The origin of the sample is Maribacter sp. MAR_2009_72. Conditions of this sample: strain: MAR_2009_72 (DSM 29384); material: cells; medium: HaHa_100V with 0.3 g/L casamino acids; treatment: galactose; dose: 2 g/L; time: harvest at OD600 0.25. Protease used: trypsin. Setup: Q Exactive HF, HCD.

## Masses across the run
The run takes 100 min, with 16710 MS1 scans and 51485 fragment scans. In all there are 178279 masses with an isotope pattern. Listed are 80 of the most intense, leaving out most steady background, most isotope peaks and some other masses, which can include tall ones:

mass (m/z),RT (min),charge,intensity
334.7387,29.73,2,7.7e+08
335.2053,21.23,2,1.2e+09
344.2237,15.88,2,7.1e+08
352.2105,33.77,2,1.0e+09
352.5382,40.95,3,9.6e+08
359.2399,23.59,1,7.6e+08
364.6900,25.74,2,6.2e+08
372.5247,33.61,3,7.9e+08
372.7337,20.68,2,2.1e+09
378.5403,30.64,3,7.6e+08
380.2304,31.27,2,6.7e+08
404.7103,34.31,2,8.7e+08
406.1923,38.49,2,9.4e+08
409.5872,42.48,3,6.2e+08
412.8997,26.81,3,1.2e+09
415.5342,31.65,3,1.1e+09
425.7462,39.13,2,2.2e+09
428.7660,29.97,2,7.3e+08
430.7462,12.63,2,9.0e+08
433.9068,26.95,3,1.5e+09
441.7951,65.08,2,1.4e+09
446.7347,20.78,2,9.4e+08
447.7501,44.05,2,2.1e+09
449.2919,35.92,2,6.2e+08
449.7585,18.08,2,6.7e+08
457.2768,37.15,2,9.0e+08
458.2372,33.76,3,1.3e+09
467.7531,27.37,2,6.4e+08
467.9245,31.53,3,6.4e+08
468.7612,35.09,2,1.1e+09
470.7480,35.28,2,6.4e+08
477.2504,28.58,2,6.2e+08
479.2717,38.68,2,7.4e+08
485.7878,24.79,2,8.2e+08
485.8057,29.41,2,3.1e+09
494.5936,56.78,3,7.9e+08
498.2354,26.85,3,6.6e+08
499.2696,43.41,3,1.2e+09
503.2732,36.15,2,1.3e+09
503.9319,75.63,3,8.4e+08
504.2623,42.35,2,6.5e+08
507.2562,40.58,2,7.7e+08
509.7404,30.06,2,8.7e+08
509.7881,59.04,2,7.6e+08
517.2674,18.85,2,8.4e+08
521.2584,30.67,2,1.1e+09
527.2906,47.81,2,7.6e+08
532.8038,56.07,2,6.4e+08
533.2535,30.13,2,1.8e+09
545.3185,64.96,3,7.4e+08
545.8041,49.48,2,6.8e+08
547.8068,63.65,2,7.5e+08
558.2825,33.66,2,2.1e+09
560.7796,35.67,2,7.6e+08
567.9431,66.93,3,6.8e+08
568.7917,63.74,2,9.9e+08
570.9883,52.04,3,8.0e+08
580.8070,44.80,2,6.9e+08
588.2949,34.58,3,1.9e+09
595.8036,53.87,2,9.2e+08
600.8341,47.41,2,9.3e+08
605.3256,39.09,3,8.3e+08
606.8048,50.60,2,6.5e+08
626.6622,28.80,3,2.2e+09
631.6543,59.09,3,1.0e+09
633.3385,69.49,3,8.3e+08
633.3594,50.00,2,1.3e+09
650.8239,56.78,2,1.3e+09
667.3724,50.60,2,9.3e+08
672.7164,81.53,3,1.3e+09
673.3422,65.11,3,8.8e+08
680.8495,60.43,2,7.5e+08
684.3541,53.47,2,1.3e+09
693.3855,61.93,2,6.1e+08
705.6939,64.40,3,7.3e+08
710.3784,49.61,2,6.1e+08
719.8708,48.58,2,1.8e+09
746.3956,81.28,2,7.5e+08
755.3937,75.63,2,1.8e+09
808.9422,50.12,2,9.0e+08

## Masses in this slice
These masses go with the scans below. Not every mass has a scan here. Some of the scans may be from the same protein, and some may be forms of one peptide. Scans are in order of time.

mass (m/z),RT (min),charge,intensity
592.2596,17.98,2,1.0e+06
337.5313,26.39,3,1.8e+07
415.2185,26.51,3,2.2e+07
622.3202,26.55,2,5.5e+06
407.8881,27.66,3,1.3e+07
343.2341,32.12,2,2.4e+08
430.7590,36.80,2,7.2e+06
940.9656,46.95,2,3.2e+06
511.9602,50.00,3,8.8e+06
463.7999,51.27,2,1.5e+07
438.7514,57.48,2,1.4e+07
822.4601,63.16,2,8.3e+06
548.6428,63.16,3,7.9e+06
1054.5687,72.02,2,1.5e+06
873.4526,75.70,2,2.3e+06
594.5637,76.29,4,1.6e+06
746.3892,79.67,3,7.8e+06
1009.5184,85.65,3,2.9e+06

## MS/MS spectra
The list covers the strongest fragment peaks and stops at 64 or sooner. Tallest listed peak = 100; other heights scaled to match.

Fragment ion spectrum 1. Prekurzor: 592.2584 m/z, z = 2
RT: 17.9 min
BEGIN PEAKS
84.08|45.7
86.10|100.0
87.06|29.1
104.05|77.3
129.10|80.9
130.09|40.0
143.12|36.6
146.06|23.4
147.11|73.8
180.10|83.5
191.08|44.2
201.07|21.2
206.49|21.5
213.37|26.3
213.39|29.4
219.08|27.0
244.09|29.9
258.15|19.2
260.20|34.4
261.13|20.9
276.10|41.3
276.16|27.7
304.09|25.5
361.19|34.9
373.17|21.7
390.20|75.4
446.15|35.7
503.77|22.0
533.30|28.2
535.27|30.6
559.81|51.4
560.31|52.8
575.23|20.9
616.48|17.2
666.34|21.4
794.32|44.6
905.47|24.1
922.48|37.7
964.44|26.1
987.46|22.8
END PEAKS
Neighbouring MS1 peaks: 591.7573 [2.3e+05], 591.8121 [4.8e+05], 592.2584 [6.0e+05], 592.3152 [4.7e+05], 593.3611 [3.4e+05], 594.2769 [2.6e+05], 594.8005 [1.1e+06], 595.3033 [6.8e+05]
Proposed peptide: MSGIEQNM(ox)EK isolated at M+1
Conf.: 98%
Labelled peaks:
86.10 → imm. L/I
129.10 → y1-H2O
104.05 → imm. M
147.11 → y1
84.08 → imm. K-NH3
191.08 → a2
276.10 → b3
130.09 → y1-NH3
87.06 → imm. N
276.16 → y2
219.08 → b2
964.44 → y8
201.07 → b2-H2O
258.15 → y2-H2O

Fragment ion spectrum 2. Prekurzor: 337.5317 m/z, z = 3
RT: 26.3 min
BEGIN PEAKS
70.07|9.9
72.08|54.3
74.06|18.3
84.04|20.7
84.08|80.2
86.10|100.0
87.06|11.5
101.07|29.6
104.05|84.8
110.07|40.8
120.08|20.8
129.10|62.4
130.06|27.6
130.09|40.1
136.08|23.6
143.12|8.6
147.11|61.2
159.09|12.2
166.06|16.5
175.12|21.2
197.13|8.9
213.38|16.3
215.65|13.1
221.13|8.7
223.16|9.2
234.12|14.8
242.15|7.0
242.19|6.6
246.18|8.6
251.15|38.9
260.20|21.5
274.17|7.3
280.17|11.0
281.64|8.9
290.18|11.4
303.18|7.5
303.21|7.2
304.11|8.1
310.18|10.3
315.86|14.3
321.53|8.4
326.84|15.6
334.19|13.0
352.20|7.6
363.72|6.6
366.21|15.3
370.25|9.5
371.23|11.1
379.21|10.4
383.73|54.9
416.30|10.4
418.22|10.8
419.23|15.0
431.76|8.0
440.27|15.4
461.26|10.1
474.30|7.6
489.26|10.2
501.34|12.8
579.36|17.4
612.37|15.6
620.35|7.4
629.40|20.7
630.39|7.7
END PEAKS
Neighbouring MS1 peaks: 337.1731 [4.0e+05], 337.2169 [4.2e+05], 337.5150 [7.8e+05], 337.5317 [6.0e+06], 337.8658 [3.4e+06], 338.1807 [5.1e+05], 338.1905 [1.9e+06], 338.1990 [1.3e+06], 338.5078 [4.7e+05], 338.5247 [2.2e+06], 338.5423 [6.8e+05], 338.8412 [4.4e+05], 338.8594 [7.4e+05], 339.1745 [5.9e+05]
Proposed peptide: MLHQLQIK
Conf.: 99%
Source protein: Aspartate kinase (SAMN05192545_0290, A0ABY0U0A1, Maribacter dokdonensis)
Labelled peaks:
86.10 → imm. L/I
104.05 → imm. M
84.08 → imm. K-NH3
129.10 → y1-H2O
147.11 → y1
383.73 → y6(2+)
110.07 → imm. H
130.09 → y1-NH3
101.07 → imm. Q
260.20 → y2
629.40 → y5
84.04 → imm. Q-NH3
74.06 → y1(2+)
612.37 → y5-NH3
440.27 → y7(2+)
501.34 → y4
371.23 → y3-NH3
379.21 → internal-LHQ
431.76 → y7-NH3(2+)
242.19 → y2-H2O

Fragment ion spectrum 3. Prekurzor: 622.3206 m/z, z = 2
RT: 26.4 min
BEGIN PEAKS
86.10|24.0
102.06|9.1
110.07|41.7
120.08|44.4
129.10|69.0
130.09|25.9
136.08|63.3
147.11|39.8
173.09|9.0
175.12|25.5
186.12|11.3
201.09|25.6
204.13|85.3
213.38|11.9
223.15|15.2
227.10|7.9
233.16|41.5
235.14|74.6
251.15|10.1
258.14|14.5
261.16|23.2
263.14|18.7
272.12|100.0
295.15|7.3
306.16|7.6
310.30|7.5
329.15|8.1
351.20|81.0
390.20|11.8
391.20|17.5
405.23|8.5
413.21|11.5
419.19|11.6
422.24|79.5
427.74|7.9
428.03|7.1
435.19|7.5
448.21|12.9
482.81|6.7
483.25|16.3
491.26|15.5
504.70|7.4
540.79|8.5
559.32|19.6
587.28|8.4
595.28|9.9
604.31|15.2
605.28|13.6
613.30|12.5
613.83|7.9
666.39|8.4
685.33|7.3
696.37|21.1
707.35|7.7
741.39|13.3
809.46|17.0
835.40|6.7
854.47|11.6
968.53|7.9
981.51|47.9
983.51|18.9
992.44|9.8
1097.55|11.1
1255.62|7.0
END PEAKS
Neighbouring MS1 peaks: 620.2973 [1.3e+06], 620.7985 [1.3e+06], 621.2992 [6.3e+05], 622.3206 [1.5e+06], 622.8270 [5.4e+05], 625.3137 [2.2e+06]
Proposed peptide: YVGDLHGNLQK
Conf.: 90%
Source protein: Aspartate kinase (SAMN05192545_0290, A0ABY0U0A1, Maribacter dokdonensis)
Labelled peaks:
272.12 → internal-VGD
235.14 → a2
129.10 → y1-H2O
136.08 → imm. Y
981.51 → y9
110.07 → imm. H
147.11 → y1
130.09 → y1-NH3
86.10 → imm. L/I
696.37 → y6
559.32 → y5
263.14 → b2
809.46 → y7
491.26 → y9(2+)
258.14 → y2-NH3
413.21 → internal-GNLQ
540.79 → y10(2+)
405.23 → y7(2+)
435.19 → b4
685.33 → b6

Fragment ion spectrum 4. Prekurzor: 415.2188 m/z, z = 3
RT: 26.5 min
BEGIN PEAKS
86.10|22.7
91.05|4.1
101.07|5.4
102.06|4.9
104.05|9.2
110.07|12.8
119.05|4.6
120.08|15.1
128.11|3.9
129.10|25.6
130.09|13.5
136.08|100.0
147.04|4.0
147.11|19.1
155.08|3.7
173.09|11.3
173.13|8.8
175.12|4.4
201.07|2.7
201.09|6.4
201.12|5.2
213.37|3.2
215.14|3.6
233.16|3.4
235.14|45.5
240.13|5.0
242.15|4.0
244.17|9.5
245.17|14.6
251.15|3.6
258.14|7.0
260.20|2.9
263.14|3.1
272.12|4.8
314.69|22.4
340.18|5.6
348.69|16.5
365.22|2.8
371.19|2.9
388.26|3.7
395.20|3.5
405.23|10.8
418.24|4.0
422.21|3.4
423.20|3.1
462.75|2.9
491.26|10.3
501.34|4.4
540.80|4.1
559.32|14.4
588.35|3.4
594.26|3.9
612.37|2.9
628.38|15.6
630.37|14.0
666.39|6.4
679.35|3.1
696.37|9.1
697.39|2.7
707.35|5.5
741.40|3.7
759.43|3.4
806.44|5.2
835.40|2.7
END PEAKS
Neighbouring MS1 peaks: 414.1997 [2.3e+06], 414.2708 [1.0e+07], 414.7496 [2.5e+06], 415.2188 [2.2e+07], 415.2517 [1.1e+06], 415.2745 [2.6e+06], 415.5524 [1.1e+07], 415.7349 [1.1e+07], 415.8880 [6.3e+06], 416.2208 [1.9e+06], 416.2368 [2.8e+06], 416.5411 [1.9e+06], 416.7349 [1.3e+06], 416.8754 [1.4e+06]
Same neutral mass as scan 3, in a different charge state and at about the same time. Recurring here: scan 3's b2, y1, y5, y6, y7(2+), y9(2+) and y10(2+).
Proposed peptide: YVGDLHGNLQK
Conf.: 99%
Source protein: Aspartate kinase (SAMN05192545_0290, A0ABY0U0A1, Maribacter dokdonensis)
Labelled peaks:
136.08 → imm. Y
235.14 → a2
129.10 → y1-H2O
86.10 → imm. L/I
147.11 → y1
348.69 → y6(2+)
559.32 → y5
130.09 → y1-NH3
110.07 → imm. H
405.23 → y7(2+)
491.26 → y9(2+)
696.37 → y6
258.14 → y2-NH3
340.18 → y6-NH3(2+)
101.07 → imm. Q
272.12 → internal-VGD
540.80 → y10(2+)
242.15 → internal-LQ
388.26 → y3
251.15 → internal-LH
422.21 → internal-LHGN
263.14 → b2
679.35 → y6-NH3
423.20 → internal-GDLH
462.75 → y8(2+)

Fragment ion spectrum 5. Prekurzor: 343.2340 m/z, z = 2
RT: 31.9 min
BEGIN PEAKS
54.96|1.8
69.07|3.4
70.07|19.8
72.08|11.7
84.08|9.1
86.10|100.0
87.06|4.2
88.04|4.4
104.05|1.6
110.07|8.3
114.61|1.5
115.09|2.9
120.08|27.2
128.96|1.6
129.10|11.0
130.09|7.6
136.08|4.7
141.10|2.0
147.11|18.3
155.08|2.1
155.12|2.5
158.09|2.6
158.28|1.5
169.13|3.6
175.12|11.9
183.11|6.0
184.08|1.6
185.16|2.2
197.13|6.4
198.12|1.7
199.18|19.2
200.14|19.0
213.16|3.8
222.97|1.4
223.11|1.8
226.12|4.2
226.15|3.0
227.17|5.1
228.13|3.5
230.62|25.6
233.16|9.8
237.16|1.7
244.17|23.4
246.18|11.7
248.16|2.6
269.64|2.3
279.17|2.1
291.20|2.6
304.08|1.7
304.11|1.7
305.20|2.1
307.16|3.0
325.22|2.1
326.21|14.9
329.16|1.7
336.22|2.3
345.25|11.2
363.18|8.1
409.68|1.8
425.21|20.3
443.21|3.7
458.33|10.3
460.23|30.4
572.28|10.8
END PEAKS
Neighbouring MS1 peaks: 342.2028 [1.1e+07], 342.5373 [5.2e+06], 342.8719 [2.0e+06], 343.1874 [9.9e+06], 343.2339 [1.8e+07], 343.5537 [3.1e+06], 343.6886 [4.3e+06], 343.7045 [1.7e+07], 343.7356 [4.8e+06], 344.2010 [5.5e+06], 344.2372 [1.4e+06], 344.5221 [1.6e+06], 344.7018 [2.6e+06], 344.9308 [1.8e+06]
Proposed peptide: GIGLVVK
Conf.: 40%
Source protein: Aspartate kinase (SAMN05192545_0290, A0ABY0U0A1, Maribacter dokdonensis), if the peptide is right
Labelled peaks:
86.10 → imm. L/I
200.14 → a3
147.11 → y1
72.08 → imm. V
246.18 → y2
345.25 → y3
129.10 → y1-H2O
458.33 → y4
84.08 → imm. K-NH3
130.09 → y1-NH3
228.13 → b3

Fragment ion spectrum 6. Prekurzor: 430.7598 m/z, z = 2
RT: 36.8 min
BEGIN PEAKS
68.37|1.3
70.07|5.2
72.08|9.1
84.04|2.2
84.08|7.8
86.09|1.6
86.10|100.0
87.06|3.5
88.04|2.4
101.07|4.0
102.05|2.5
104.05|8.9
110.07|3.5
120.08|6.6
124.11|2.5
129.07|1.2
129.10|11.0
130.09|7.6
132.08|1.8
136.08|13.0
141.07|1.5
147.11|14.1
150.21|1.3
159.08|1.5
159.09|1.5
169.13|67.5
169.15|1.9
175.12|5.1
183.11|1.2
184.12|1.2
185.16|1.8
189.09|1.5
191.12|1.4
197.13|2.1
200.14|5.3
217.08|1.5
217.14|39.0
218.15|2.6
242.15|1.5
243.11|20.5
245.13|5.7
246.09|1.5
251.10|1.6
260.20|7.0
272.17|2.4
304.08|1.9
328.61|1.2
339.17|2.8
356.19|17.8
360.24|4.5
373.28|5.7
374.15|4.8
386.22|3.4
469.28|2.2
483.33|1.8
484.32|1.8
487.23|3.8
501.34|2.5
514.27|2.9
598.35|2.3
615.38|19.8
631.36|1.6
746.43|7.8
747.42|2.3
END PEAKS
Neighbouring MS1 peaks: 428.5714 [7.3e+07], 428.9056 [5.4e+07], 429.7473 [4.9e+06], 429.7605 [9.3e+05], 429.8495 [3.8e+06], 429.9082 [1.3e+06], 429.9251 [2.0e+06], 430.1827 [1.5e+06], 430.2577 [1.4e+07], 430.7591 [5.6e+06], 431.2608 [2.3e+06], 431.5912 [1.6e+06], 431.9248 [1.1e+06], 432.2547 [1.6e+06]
Proposed peptide: LMNQLLK isolated at M+1
Conf.: 99%
Source protein: Aspartate kinase (SAMN05192545_0290, A0ABY0U0A1, Maribacter dokdonensis)
Labelled peaks:
86.10 → imm. L/I
217.14 → a2
243.11 → internal-NQ
615.38 → y5
356.19 → internal-NQL
147.11 → y1
129.10 → y1-H2O
104.05 → imm. M
746.43 → y6
84.08 → imm. K-NH3
130.09 → y1-NH3
260.20 → y2
373.28 → y3
245.13 → b2
374.15 → internal-MNQ
101.07 → imm. Q
487.23 → b4
87.06 → imm. N
501.34 → y4
598.35 → y5-NH3
84.04 → imm. Q-NH3
483.33 → y4-H2O
246.09 → internal-MN

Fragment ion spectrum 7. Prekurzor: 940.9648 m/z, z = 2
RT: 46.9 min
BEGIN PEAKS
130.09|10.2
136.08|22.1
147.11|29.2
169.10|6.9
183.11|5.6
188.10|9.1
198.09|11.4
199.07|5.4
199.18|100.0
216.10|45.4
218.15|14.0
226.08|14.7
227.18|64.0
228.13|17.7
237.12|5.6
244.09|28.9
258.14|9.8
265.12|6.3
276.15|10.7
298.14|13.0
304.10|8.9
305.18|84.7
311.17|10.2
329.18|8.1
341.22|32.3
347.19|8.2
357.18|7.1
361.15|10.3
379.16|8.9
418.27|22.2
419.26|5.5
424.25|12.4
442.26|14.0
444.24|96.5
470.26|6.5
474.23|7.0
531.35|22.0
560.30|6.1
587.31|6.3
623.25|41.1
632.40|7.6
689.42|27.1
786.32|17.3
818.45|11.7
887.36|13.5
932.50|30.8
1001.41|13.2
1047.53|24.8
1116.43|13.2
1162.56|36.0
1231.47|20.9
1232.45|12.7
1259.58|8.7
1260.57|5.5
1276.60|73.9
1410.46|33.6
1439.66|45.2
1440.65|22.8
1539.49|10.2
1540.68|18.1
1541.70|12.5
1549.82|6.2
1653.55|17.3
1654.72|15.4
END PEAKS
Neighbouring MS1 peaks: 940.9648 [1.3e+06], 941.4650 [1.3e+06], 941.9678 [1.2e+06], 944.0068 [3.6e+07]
Proposed peptide: ILNTYNDDNEGTLISAK
Conf.: 99%
Source protein: Aspartate kinase (SAMN05192545_0290, A0ABY0U0A1, Maribacter dokdonensis)
Labelled peaks:
199.18 → a2
305.18 → y3
1276.60 → y12
227.18 → b2
216.10 → internal-NT
1439.66 → y13
1162.56 → y11
341.22 → b3
932.50 → y9
147.11 → y1
244.09 → internal-NE
689.42 → y7
1047.53 → y10
418.27 → y4
136.08 → imm. Y
531.35 → y5
228.13 → internal-LN
226.08 → internal-NE-H2O
218.15 → y2
442.26 → b4
424.25 → b4-H2O
198.09 → internal-NT-H2O
361.15 → internal-NTY-H2O
311.17 → internal-LNT-H2O
130.09 → y1-NH3
188.10 → internal-NT-CO
379.16 → internal-NTY
1259.58 → y12-NH3
329.18 → internal-LNT
632.40 → y6
265.12 → internal-TY
587.31 → b5-H2O
237.12 → internal-TY-CO

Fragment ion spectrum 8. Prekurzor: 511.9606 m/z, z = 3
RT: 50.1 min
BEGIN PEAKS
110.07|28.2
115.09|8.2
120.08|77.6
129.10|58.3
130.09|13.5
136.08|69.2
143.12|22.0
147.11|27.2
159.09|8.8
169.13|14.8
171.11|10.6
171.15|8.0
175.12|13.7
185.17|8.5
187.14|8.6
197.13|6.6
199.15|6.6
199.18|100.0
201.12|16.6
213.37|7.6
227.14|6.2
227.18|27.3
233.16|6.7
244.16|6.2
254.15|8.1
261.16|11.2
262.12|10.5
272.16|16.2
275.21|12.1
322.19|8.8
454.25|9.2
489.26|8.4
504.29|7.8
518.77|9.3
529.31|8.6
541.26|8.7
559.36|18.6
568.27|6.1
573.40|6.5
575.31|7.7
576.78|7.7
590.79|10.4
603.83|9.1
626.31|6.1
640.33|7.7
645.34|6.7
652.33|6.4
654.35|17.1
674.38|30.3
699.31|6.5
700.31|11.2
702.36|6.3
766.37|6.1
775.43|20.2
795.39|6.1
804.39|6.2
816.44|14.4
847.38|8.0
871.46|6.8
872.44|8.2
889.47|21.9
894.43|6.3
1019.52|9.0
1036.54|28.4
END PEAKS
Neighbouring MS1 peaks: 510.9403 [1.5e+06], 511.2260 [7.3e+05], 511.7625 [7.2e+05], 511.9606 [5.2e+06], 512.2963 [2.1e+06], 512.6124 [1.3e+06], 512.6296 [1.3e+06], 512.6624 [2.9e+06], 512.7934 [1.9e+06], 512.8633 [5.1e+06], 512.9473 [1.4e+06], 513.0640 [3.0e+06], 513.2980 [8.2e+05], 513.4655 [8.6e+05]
Proposed peptide: LLTGIFNTN(deam)GNIKK
Conf.: 99%
Source protein: Aspartate kinase (SAMN05192545_0290, A0ABY0U0A1, Maribacter dokdonensis)
Labelled peaks:
199.18 → a2
120.08 → imm. F
129.10 → y1-H2O
674.38 → y6
1036.54 → y9
227.18 → b2
147.11 → y1
143.12 → internal-GI-CO
889.47 → y8
775.43 → y7
559.36 → y5
654.35 → y12(2+)
272.16 → internal-LTG
130.09 → y1-NH3
275.21 → y2
261.16 → internal-IF
171.11 → internal-GI
262.12 → internal-FN
518.77 → y9(2+)
603.83 → y11(2+)
1019.52 → y9-NH3
872.44 → y8-NH3
254.15 → internal-LTG-H2O
575.31 → y10(2+)
871.46 → y8-H2O
233.16 → internal-IF-CO
645.34 → y12-H2O(2+)

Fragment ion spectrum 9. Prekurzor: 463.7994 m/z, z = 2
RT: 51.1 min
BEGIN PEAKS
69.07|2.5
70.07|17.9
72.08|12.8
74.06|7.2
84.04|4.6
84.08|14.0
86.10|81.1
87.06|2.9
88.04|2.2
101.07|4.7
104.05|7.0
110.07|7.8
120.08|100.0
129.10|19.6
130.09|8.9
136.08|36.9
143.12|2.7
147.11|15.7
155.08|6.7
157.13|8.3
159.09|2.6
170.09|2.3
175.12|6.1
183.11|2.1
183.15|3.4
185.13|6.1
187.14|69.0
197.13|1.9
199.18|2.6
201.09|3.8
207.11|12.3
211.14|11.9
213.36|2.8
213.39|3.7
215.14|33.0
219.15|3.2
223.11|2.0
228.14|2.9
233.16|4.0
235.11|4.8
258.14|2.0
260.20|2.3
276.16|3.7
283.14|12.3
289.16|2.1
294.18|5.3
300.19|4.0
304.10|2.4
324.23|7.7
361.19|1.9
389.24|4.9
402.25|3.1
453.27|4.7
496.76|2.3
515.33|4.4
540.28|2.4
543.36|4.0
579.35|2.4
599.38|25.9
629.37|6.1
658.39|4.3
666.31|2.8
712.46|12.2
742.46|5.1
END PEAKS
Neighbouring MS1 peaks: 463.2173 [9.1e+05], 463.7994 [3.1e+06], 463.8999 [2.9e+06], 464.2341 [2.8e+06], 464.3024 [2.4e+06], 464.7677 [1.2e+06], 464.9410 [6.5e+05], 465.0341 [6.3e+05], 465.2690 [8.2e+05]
Proposed peptide: TIIPLIEK
Conf.: 95%
Source protein: Aspartate kinase (SAMN05192545_0290, A0ABY0U0A1, Maribacter dokdonensis)
Labelled peaks:
86.10 → imm. L/I
187.14 → a2
215.14 → b2
599.38 → y5
129.10 → y1-H2O
70.07 → imm. P
147.11 → y1
84.08 → imm. K-NH3
712.46 → y6
211.14 → internal-IP
130.09 → y1-NH3
324.23 → internal-IIP
74.06 → a1
389.24 → y3
453.27 → internal-PLIE
84.04 → imm. E-H2O
300.19 → y5(2+)
276.16 → y2
183.15 → internal-IP-CO
258.14 → y2-H2O
197.13 → b2-H2O

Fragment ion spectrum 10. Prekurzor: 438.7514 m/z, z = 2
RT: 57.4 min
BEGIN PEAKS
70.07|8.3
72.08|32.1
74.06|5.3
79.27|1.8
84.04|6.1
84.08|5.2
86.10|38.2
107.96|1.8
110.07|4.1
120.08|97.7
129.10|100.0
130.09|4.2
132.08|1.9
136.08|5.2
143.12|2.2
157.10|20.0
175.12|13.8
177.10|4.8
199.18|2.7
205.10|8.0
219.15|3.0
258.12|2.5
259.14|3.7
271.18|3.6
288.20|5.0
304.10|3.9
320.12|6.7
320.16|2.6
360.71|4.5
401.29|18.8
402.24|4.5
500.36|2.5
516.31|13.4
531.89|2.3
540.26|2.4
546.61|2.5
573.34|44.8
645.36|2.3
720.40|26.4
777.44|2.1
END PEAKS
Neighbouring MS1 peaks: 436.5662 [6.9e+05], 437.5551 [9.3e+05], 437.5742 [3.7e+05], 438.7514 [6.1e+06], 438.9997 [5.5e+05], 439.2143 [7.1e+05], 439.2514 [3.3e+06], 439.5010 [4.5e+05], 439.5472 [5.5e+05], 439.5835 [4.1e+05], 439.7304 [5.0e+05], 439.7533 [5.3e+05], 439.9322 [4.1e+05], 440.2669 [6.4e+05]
Proposed peptide: GVFGDILR
Conf.: 99%
Source protein: Aspartate kinase (SAMN05192545_0290, A0ABY0U0A1, Maribacter dokdonensis)
Labelled peaks:
129.10 → a2
120.08 → imm. F
573.34 → y5
86.10 → imm. L/I
72.08 → imm. V
720.40 → y6
157.10 → b2
401.29 → y3
175.12 → y1
516.31 → y4
205.10 → internal-FG
320.12 → internal-FGD
288.20 → y2
177.10 → internal-FG-CO
360.71 → y6(2+)
271.18 → y2-NH3

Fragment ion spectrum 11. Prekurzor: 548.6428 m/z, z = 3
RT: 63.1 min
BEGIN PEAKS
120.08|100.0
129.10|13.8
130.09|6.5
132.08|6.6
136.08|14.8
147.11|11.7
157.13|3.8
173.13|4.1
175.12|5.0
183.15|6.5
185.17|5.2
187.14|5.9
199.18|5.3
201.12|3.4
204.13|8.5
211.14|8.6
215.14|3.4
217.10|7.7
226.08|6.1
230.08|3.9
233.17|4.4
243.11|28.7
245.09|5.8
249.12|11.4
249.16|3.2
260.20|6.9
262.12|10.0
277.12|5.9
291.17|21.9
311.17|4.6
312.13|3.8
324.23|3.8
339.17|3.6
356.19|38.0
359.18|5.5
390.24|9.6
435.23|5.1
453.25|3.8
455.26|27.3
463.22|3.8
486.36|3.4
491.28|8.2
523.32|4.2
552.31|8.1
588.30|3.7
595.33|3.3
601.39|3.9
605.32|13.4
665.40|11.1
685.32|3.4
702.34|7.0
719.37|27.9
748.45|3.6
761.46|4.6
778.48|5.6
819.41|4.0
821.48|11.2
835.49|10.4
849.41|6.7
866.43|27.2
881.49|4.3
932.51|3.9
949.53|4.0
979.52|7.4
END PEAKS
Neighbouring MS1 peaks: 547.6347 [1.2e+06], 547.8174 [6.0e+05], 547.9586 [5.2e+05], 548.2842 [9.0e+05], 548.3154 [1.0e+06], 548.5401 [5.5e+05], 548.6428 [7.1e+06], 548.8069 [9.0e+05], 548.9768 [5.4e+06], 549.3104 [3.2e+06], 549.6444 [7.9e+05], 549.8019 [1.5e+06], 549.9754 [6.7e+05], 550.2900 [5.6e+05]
Proposed peptide: NQIVPLLFNNTVSGK
Conf.: 99%
Source protein: Aspartate kinase (SAMN05192545_0290, A0ABY0U0A1, Maribacter dokdonensis)
Labelled peaks:
120.08 → imm. F
356.19 → b3
243.11 → b2
719.37 → y7
455.26 → b4
866.43 → y8
291.17 → y3
129.10 → y1-H2O
605.32 → y6
147.11 → y1
665.40 → b6
390.24 → y4
211.14 → internal-PL
204.13 → y2
491.28 → y5
552.31 → b5
979.52 → y9
702.34 → y7-NH3
849.41 → y8-NH3
183.15 → internal-PL-CO
130.09 → y1-NH3
226.08 → b2-NH3
778.48 → b7
761.46 → b7-NH3
173.13 → internal-TV-CO
324.23 → internal-PLL
588.30 → y6-NH3
339.17 → b3-NH3
201.12 → internal-TV
595.33 → y11(2+)
Probable second peptide in the scan: FNSFDILIK/2 at m/z 548.81, with y2 260.20, b2 262.12, y4 486.36, y5 601.39, y6 748.45, y7 835.49, y8 949.53

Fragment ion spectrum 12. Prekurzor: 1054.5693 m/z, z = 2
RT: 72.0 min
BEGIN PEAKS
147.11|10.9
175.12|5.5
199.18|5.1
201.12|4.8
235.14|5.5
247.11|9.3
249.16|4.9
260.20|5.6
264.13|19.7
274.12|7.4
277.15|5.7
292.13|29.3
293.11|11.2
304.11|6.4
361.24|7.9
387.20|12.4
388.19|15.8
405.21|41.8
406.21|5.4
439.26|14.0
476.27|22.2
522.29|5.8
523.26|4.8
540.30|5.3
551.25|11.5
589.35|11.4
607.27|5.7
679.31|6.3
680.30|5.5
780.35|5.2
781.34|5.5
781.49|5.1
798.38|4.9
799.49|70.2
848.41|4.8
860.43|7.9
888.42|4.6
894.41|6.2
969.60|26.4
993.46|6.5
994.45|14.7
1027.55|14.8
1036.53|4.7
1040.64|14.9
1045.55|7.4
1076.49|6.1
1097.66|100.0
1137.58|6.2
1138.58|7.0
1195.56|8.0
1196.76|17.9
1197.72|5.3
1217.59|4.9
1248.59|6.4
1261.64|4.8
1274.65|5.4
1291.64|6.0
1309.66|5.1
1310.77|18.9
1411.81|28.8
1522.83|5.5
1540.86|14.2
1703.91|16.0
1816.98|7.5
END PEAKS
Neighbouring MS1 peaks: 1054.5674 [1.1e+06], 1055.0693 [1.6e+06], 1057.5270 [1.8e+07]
Proposed peptide: QYLYETNVGAGLPLIDTIK
Conf.: 99%
Source protein: Aspartate kinase (SAMN05192545_0290, A0ABY0U0A1, Maribacter dokdonensis)
Labelled peaks:
1097.66 → y11
799.49 → y7
405.21 → b3
292.13 → b2
1411.81 → y14
969.60 → y9
476.27 → y4
264.13 → a2
1310.77 → y13
1703.91 → y16
388.19 → b3-NH3
1040.64 → y10
994.45 → b8-NH3
1540.86 → y15
439.26 → internal-PLID
387.20 → b3-H2O
551.25 → b4-NH3
589.35 → y5
293.11 → internal-YE
147.11 → y1
361.24 → y3
274.12 → b2-H2O
1045.55 → p-H2O(2+)
993.46 → b8-H2O
679.31 → b5-H2O
894.41 → b7-H2O
1291.64 → b12-H2O
277.15 → internal-YL
260.20 → y2
781.34 → b6-NH3
680.30 → b5-NH3
780.35 → b6-H2O
781.49 → y7-H2O
1309.66 → b12
798.38 → b6
249.16 → internal-YL-CO

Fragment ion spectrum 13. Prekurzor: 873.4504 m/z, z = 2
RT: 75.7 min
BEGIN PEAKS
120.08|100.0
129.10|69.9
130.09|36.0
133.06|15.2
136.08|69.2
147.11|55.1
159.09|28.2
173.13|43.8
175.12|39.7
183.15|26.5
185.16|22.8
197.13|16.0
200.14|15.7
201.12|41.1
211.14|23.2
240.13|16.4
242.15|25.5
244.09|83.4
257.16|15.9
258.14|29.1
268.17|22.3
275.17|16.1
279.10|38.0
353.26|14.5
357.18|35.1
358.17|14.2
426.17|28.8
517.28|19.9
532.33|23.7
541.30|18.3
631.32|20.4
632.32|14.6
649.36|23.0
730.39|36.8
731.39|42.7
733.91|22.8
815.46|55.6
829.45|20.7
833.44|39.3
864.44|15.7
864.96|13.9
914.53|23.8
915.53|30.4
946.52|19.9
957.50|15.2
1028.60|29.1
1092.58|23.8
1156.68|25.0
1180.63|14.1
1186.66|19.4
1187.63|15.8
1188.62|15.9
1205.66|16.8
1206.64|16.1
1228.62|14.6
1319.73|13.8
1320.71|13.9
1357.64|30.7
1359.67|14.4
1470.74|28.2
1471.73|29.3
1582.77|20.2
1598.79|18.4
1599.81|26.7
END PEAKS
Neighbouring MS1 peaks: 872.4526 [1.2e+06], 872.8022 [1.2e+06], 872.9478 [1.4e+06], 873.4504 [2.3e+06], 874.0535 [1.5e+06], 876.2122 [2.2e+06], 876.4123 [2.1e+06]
Proposed peptide: YDFYQLLREELQK isolated at M+1
Conf.: 99%
Source protein: Aspartate kinase (SAMN05192545_0290, A0ABY0U0A1, Maribacter dokdonensis)
Labelled peaks:
120.08 → imm. F
129.10 → y1-H2O
136.08 → imm. Y
147.11 → y1
279.10 → b2
130.09 → y1-NH3
1357.64 → b10
915.53 → y7
258.14 → y2-NH3
1028.60 → y8
426.17 → b3
1470.74 → b11
1156.68 → y9
733.91 → y11(2+)
1598.79 → b12
275.17 → y2
257.16 → y2-H2O
864.44 → p-NH3(2+)
1228.62 → b9
1319.73 → y10

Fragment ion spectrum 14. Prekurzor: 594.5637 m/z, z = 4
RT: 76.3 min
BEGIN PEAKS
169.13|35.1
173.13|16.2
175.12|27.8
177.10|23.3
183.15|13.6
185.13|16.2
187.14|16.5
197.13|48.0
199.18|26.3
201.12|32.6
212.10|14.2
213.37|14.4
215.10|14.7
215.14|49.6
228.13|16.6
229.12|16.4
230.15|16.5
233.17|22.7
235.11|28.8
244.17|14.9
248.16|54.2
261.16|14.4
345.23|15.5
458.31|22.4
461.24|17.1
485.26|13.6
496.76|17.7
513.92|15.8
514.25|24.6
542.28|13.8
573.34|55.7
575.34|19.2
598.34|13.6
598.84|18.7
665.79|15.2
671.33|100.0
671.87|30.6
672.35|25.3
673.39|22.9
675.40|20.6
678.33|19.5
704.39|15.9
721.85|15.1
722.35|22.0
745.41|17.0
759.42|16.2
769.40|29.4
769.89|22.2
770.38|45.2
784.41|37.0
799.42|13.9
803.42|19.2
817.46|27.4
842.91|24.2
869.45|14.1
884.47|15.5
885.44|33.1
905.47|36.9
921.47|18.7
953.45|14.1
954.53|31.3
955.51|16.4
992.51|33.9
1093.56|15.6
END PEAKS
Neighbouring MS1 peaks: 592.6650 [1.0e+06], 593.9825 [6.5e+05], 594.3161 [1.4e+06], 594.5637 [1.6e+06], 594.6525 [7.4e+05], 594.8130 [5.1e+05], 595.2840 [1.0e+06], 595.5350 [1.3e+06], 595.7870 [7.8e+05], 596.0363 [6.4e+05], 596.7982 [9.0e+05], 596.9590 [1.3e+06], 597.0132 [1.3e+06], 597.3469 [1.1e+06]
Proposed peptide: KLQDGEVDFFLQHLEVLDTK isolated at M+1
Conf.: 65%
Also possible: KLQDGQ(deam)VDFFLQHLEVLDTK isolated at M+1, 15%; KLQ(deam)DGQVDFFLQHLEVLDTK isolated at M+1, 5%
Labelled peaks for the leading candidate:
671.33 → b6
248.16 → y2
770.38 → b13-H2O(2+)
885.44 → b8
954.53 → y8
671.87 → y11(2+)
817.46 → y7
575.34 → y5
598.84 → y10(2+) iso1
745.41 → y12(2+)
230.15 → y2-H2O
704.39 → y6
485.26 → b4
598.34 → y10(2+)

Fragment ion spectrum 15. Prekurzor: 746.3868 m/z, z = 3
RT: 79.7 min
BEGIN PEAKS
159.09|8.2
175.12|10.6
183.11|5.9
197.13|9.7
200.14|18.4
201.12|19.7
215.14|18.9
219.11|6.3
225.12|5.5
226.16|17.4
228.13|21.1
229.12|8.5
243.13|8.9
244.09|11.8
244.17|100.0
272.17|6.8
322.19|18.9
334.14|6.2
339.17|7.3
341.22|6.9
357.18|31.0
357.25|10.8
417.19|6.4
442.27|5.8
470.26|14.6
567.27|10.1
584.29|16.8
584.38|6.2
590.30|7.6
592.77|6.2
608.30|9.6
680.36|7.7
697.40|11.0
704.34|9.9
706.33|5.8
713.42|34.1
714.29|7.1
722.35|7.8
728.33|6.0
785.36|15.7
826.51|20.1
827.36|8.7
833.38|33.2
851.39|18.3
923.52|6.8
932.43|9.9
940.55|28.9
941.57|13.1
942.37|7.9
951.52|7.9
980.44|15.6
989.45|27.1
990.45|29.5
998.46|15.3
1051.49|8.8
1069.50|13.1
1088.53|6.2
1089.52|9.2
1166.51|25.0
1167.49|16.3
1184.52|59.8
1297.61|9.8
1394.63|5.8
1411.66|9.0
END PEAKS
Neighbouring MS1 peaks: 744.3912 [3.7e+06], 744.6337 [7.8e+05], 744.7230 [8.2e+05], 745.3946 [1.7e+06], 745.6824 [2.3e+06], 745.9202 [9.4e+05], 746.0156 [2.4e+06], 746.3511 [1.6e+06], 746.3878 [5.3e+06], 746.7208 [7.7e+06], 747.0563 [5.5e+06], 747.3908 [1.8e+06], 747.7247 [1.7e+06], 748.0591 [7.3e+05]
Proposed peptide: ELDLHNEFADINIENLIPK
Conf.: 99%
Source protein: Aspartate kinase (SAMN05192545_0290, A0ABY0U0A1, Maribacter dokdonensis)
Labelled peaks:
244.17 → y2
1184.52 → b10
713.42 → y6
833.38 → b7-H2O
357.18 → internal-NIE
940.55 → y8
1166.51 → b10-H2O
228.13 → internal-IN
826.51 → y7
201.12 → internal-LD-CO
215.14 → a2
200.14 → internal-IN-CO
851.39 → b7
226.16 → y2-H2O
1167.49 → b10-NH3
980.44 → b8-H2O
998.46 → b8
470.26 → internal-INIE
1069.50 → b9
244.09 → internal-NE
357.25 → y3
704.34 → b6-H2O
1297.61 → b11
608.30 → b5
1411.66 → b12
243.13 → b2
1051.49 → b9-H2O
229.12 → internal-LD
722.35 → b6
590.30 → b5-H2O
339.17 → internal-NIE-H2O
341.22 → internal-INI
923.52 → y8-NH3
417.19 → b7-H2O(2+)
219.11 → internal-FA
334.14 → internal-FAD
592.77 → b10(2+)
584.38 → y5
706.33 → b12(2+)
1394.63 → b12-NH3
225.12 → b2-H2O

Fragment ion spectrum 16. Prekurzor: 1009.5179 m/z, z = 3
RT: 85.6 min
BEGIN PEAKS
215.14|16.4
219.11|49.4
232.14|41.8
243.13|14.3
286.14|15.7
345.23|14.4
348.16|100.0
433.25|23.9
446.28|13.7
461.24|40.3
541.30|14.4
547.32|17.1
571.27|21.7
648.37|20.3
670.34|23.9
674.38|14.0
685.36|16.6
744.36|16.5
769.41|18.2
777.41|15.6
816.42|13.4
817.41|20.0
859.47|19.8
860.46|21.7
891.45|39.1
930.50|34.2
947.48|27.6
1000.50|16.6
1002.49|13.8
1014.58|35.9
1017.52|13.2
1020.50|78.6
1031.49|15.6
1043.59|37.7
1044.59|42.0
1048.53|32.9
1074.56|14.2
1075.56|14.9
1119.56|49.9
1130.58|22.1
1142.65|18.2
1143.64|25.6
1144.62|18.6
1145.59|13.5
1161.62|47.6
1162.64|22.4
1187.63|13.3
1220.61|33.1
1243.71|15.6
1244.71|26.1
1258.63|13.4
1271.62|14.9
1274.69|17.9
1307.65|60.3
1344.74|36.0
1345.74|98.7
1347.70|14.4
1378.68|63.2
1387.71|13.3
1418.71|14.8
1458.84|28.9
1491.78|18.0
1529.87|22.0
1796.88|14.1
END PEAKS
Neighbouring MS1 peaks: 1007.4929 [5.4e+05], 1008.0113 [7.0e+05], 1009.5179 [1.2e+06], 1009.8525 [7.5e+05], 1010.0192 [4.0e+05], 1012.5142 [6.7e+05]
Proposed peptide: FAEIPSDTVAVVTGFIASTVENETTTLGR isolated at M+1
Conf.: 99%
Source protein: Aspartate kinase (SAMN05192545_0290, A0ABY0U0A1, Maribacter dokdonensis)
Labelled peaks:
348.16 → b3
1020.50 → y9
1378.68 → y13
1307.65 → y12
1119.56 → y10
219.11 → b2
232.14 → y2
461.24 → b4
891.45 → y8
1220.61 → y11
433.25 → a4
1130.58 → b11
648.37 → y6
1491.78 → y14
547.32 → y5
215.14 → internal-TL
777.41 → y7
345.23 → y3
243.13 → internal-EI
1074.56 → y21-NH3(2+)
1002.49 → y9-H2O
446.28 → y4
1387.71 → b14

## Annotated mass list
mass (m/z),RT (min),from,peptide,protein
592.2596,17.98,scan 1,MSGIEQNM(ox)EK isolated at M+1,-
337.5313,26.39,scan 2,MLHQLQIK,Aspartate kinase (A0ABY0U0A1)
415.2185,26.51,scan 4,YVGDLHGNLQK,Aspartate kinase (A0ABY0U0A1)
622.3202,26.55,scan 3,YVGDLHGNLQK,Aspartate kinase (A0ABY0U0A1)
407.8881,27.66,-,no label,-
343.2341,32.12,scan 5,GIGLVVK (only a guess),"Aspartate kinase (A0ABY0U0A1), if the peptide is right"
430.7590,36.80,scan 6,LMNQLLK isolated at M+1,Aspartate kinase (A0ABY0U0A1)
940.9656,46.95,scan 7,ILNTYNDDNEGTLISAK,Aspartate kinase (A0ABY0U0A1)
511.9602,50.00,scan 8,LLTGIFNTN(deam)GNIKK,Aspartate kinase (A0ABY0U0A1)
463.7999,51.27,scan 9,TIIPLIEK,Aspartate kinase (A0ABY0U0A1)
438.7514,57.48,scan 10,GVFGDILR,Aspartate kinase (A0ABY0U0A1)
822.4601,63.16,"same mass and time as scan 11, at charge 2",NQIVPLLFNNTVSGK,Aspartate kinase (A0ABY0U0A1)
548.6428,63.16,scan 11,NQIVPLLFNNTVSGK,Aspartate kinase (A0ABY0U0A1)
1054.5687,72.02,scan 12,QYLYETNVGAGLPLIDTIK,Aspartate kinase (A0ABY0U0A1)
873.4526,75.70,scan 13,YDFYQLLREELQK isolated at M+1,Aspartate kinase (A0ABY0U0A1)
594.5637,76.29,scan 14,KLQDGEVDFFLQHLEVLDTK isolated at M+1 (uncertain),-
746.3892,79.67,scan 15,ELDLHNEFADINIENLIPK,Aspartate kinase (A0ABY0U0A1)
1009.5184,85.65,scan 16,FAEIPSDTVAVVTGFIASTVENETTTLGR isolated at M+1,Aspartate kinase (A0ABY0U0A1)

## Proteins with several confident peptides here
- Scans 2, 3, 4, 6, 7, 8, 9, 10, 11, 12, 13, 15 and 16: 12 peptides of Aspartate kinase (SAMN05192545_0290, A0ABY0U0A1, Maribacter dokdonensis). These scans cover residues 1-8, 229-235, 311-324, 489-517, 582-589, 595-611, 730-744, 893-905, 909-927, 997-1015, 1051-1061 and 1116-1123 of its 1128 residues. Scan 5 may belong here too.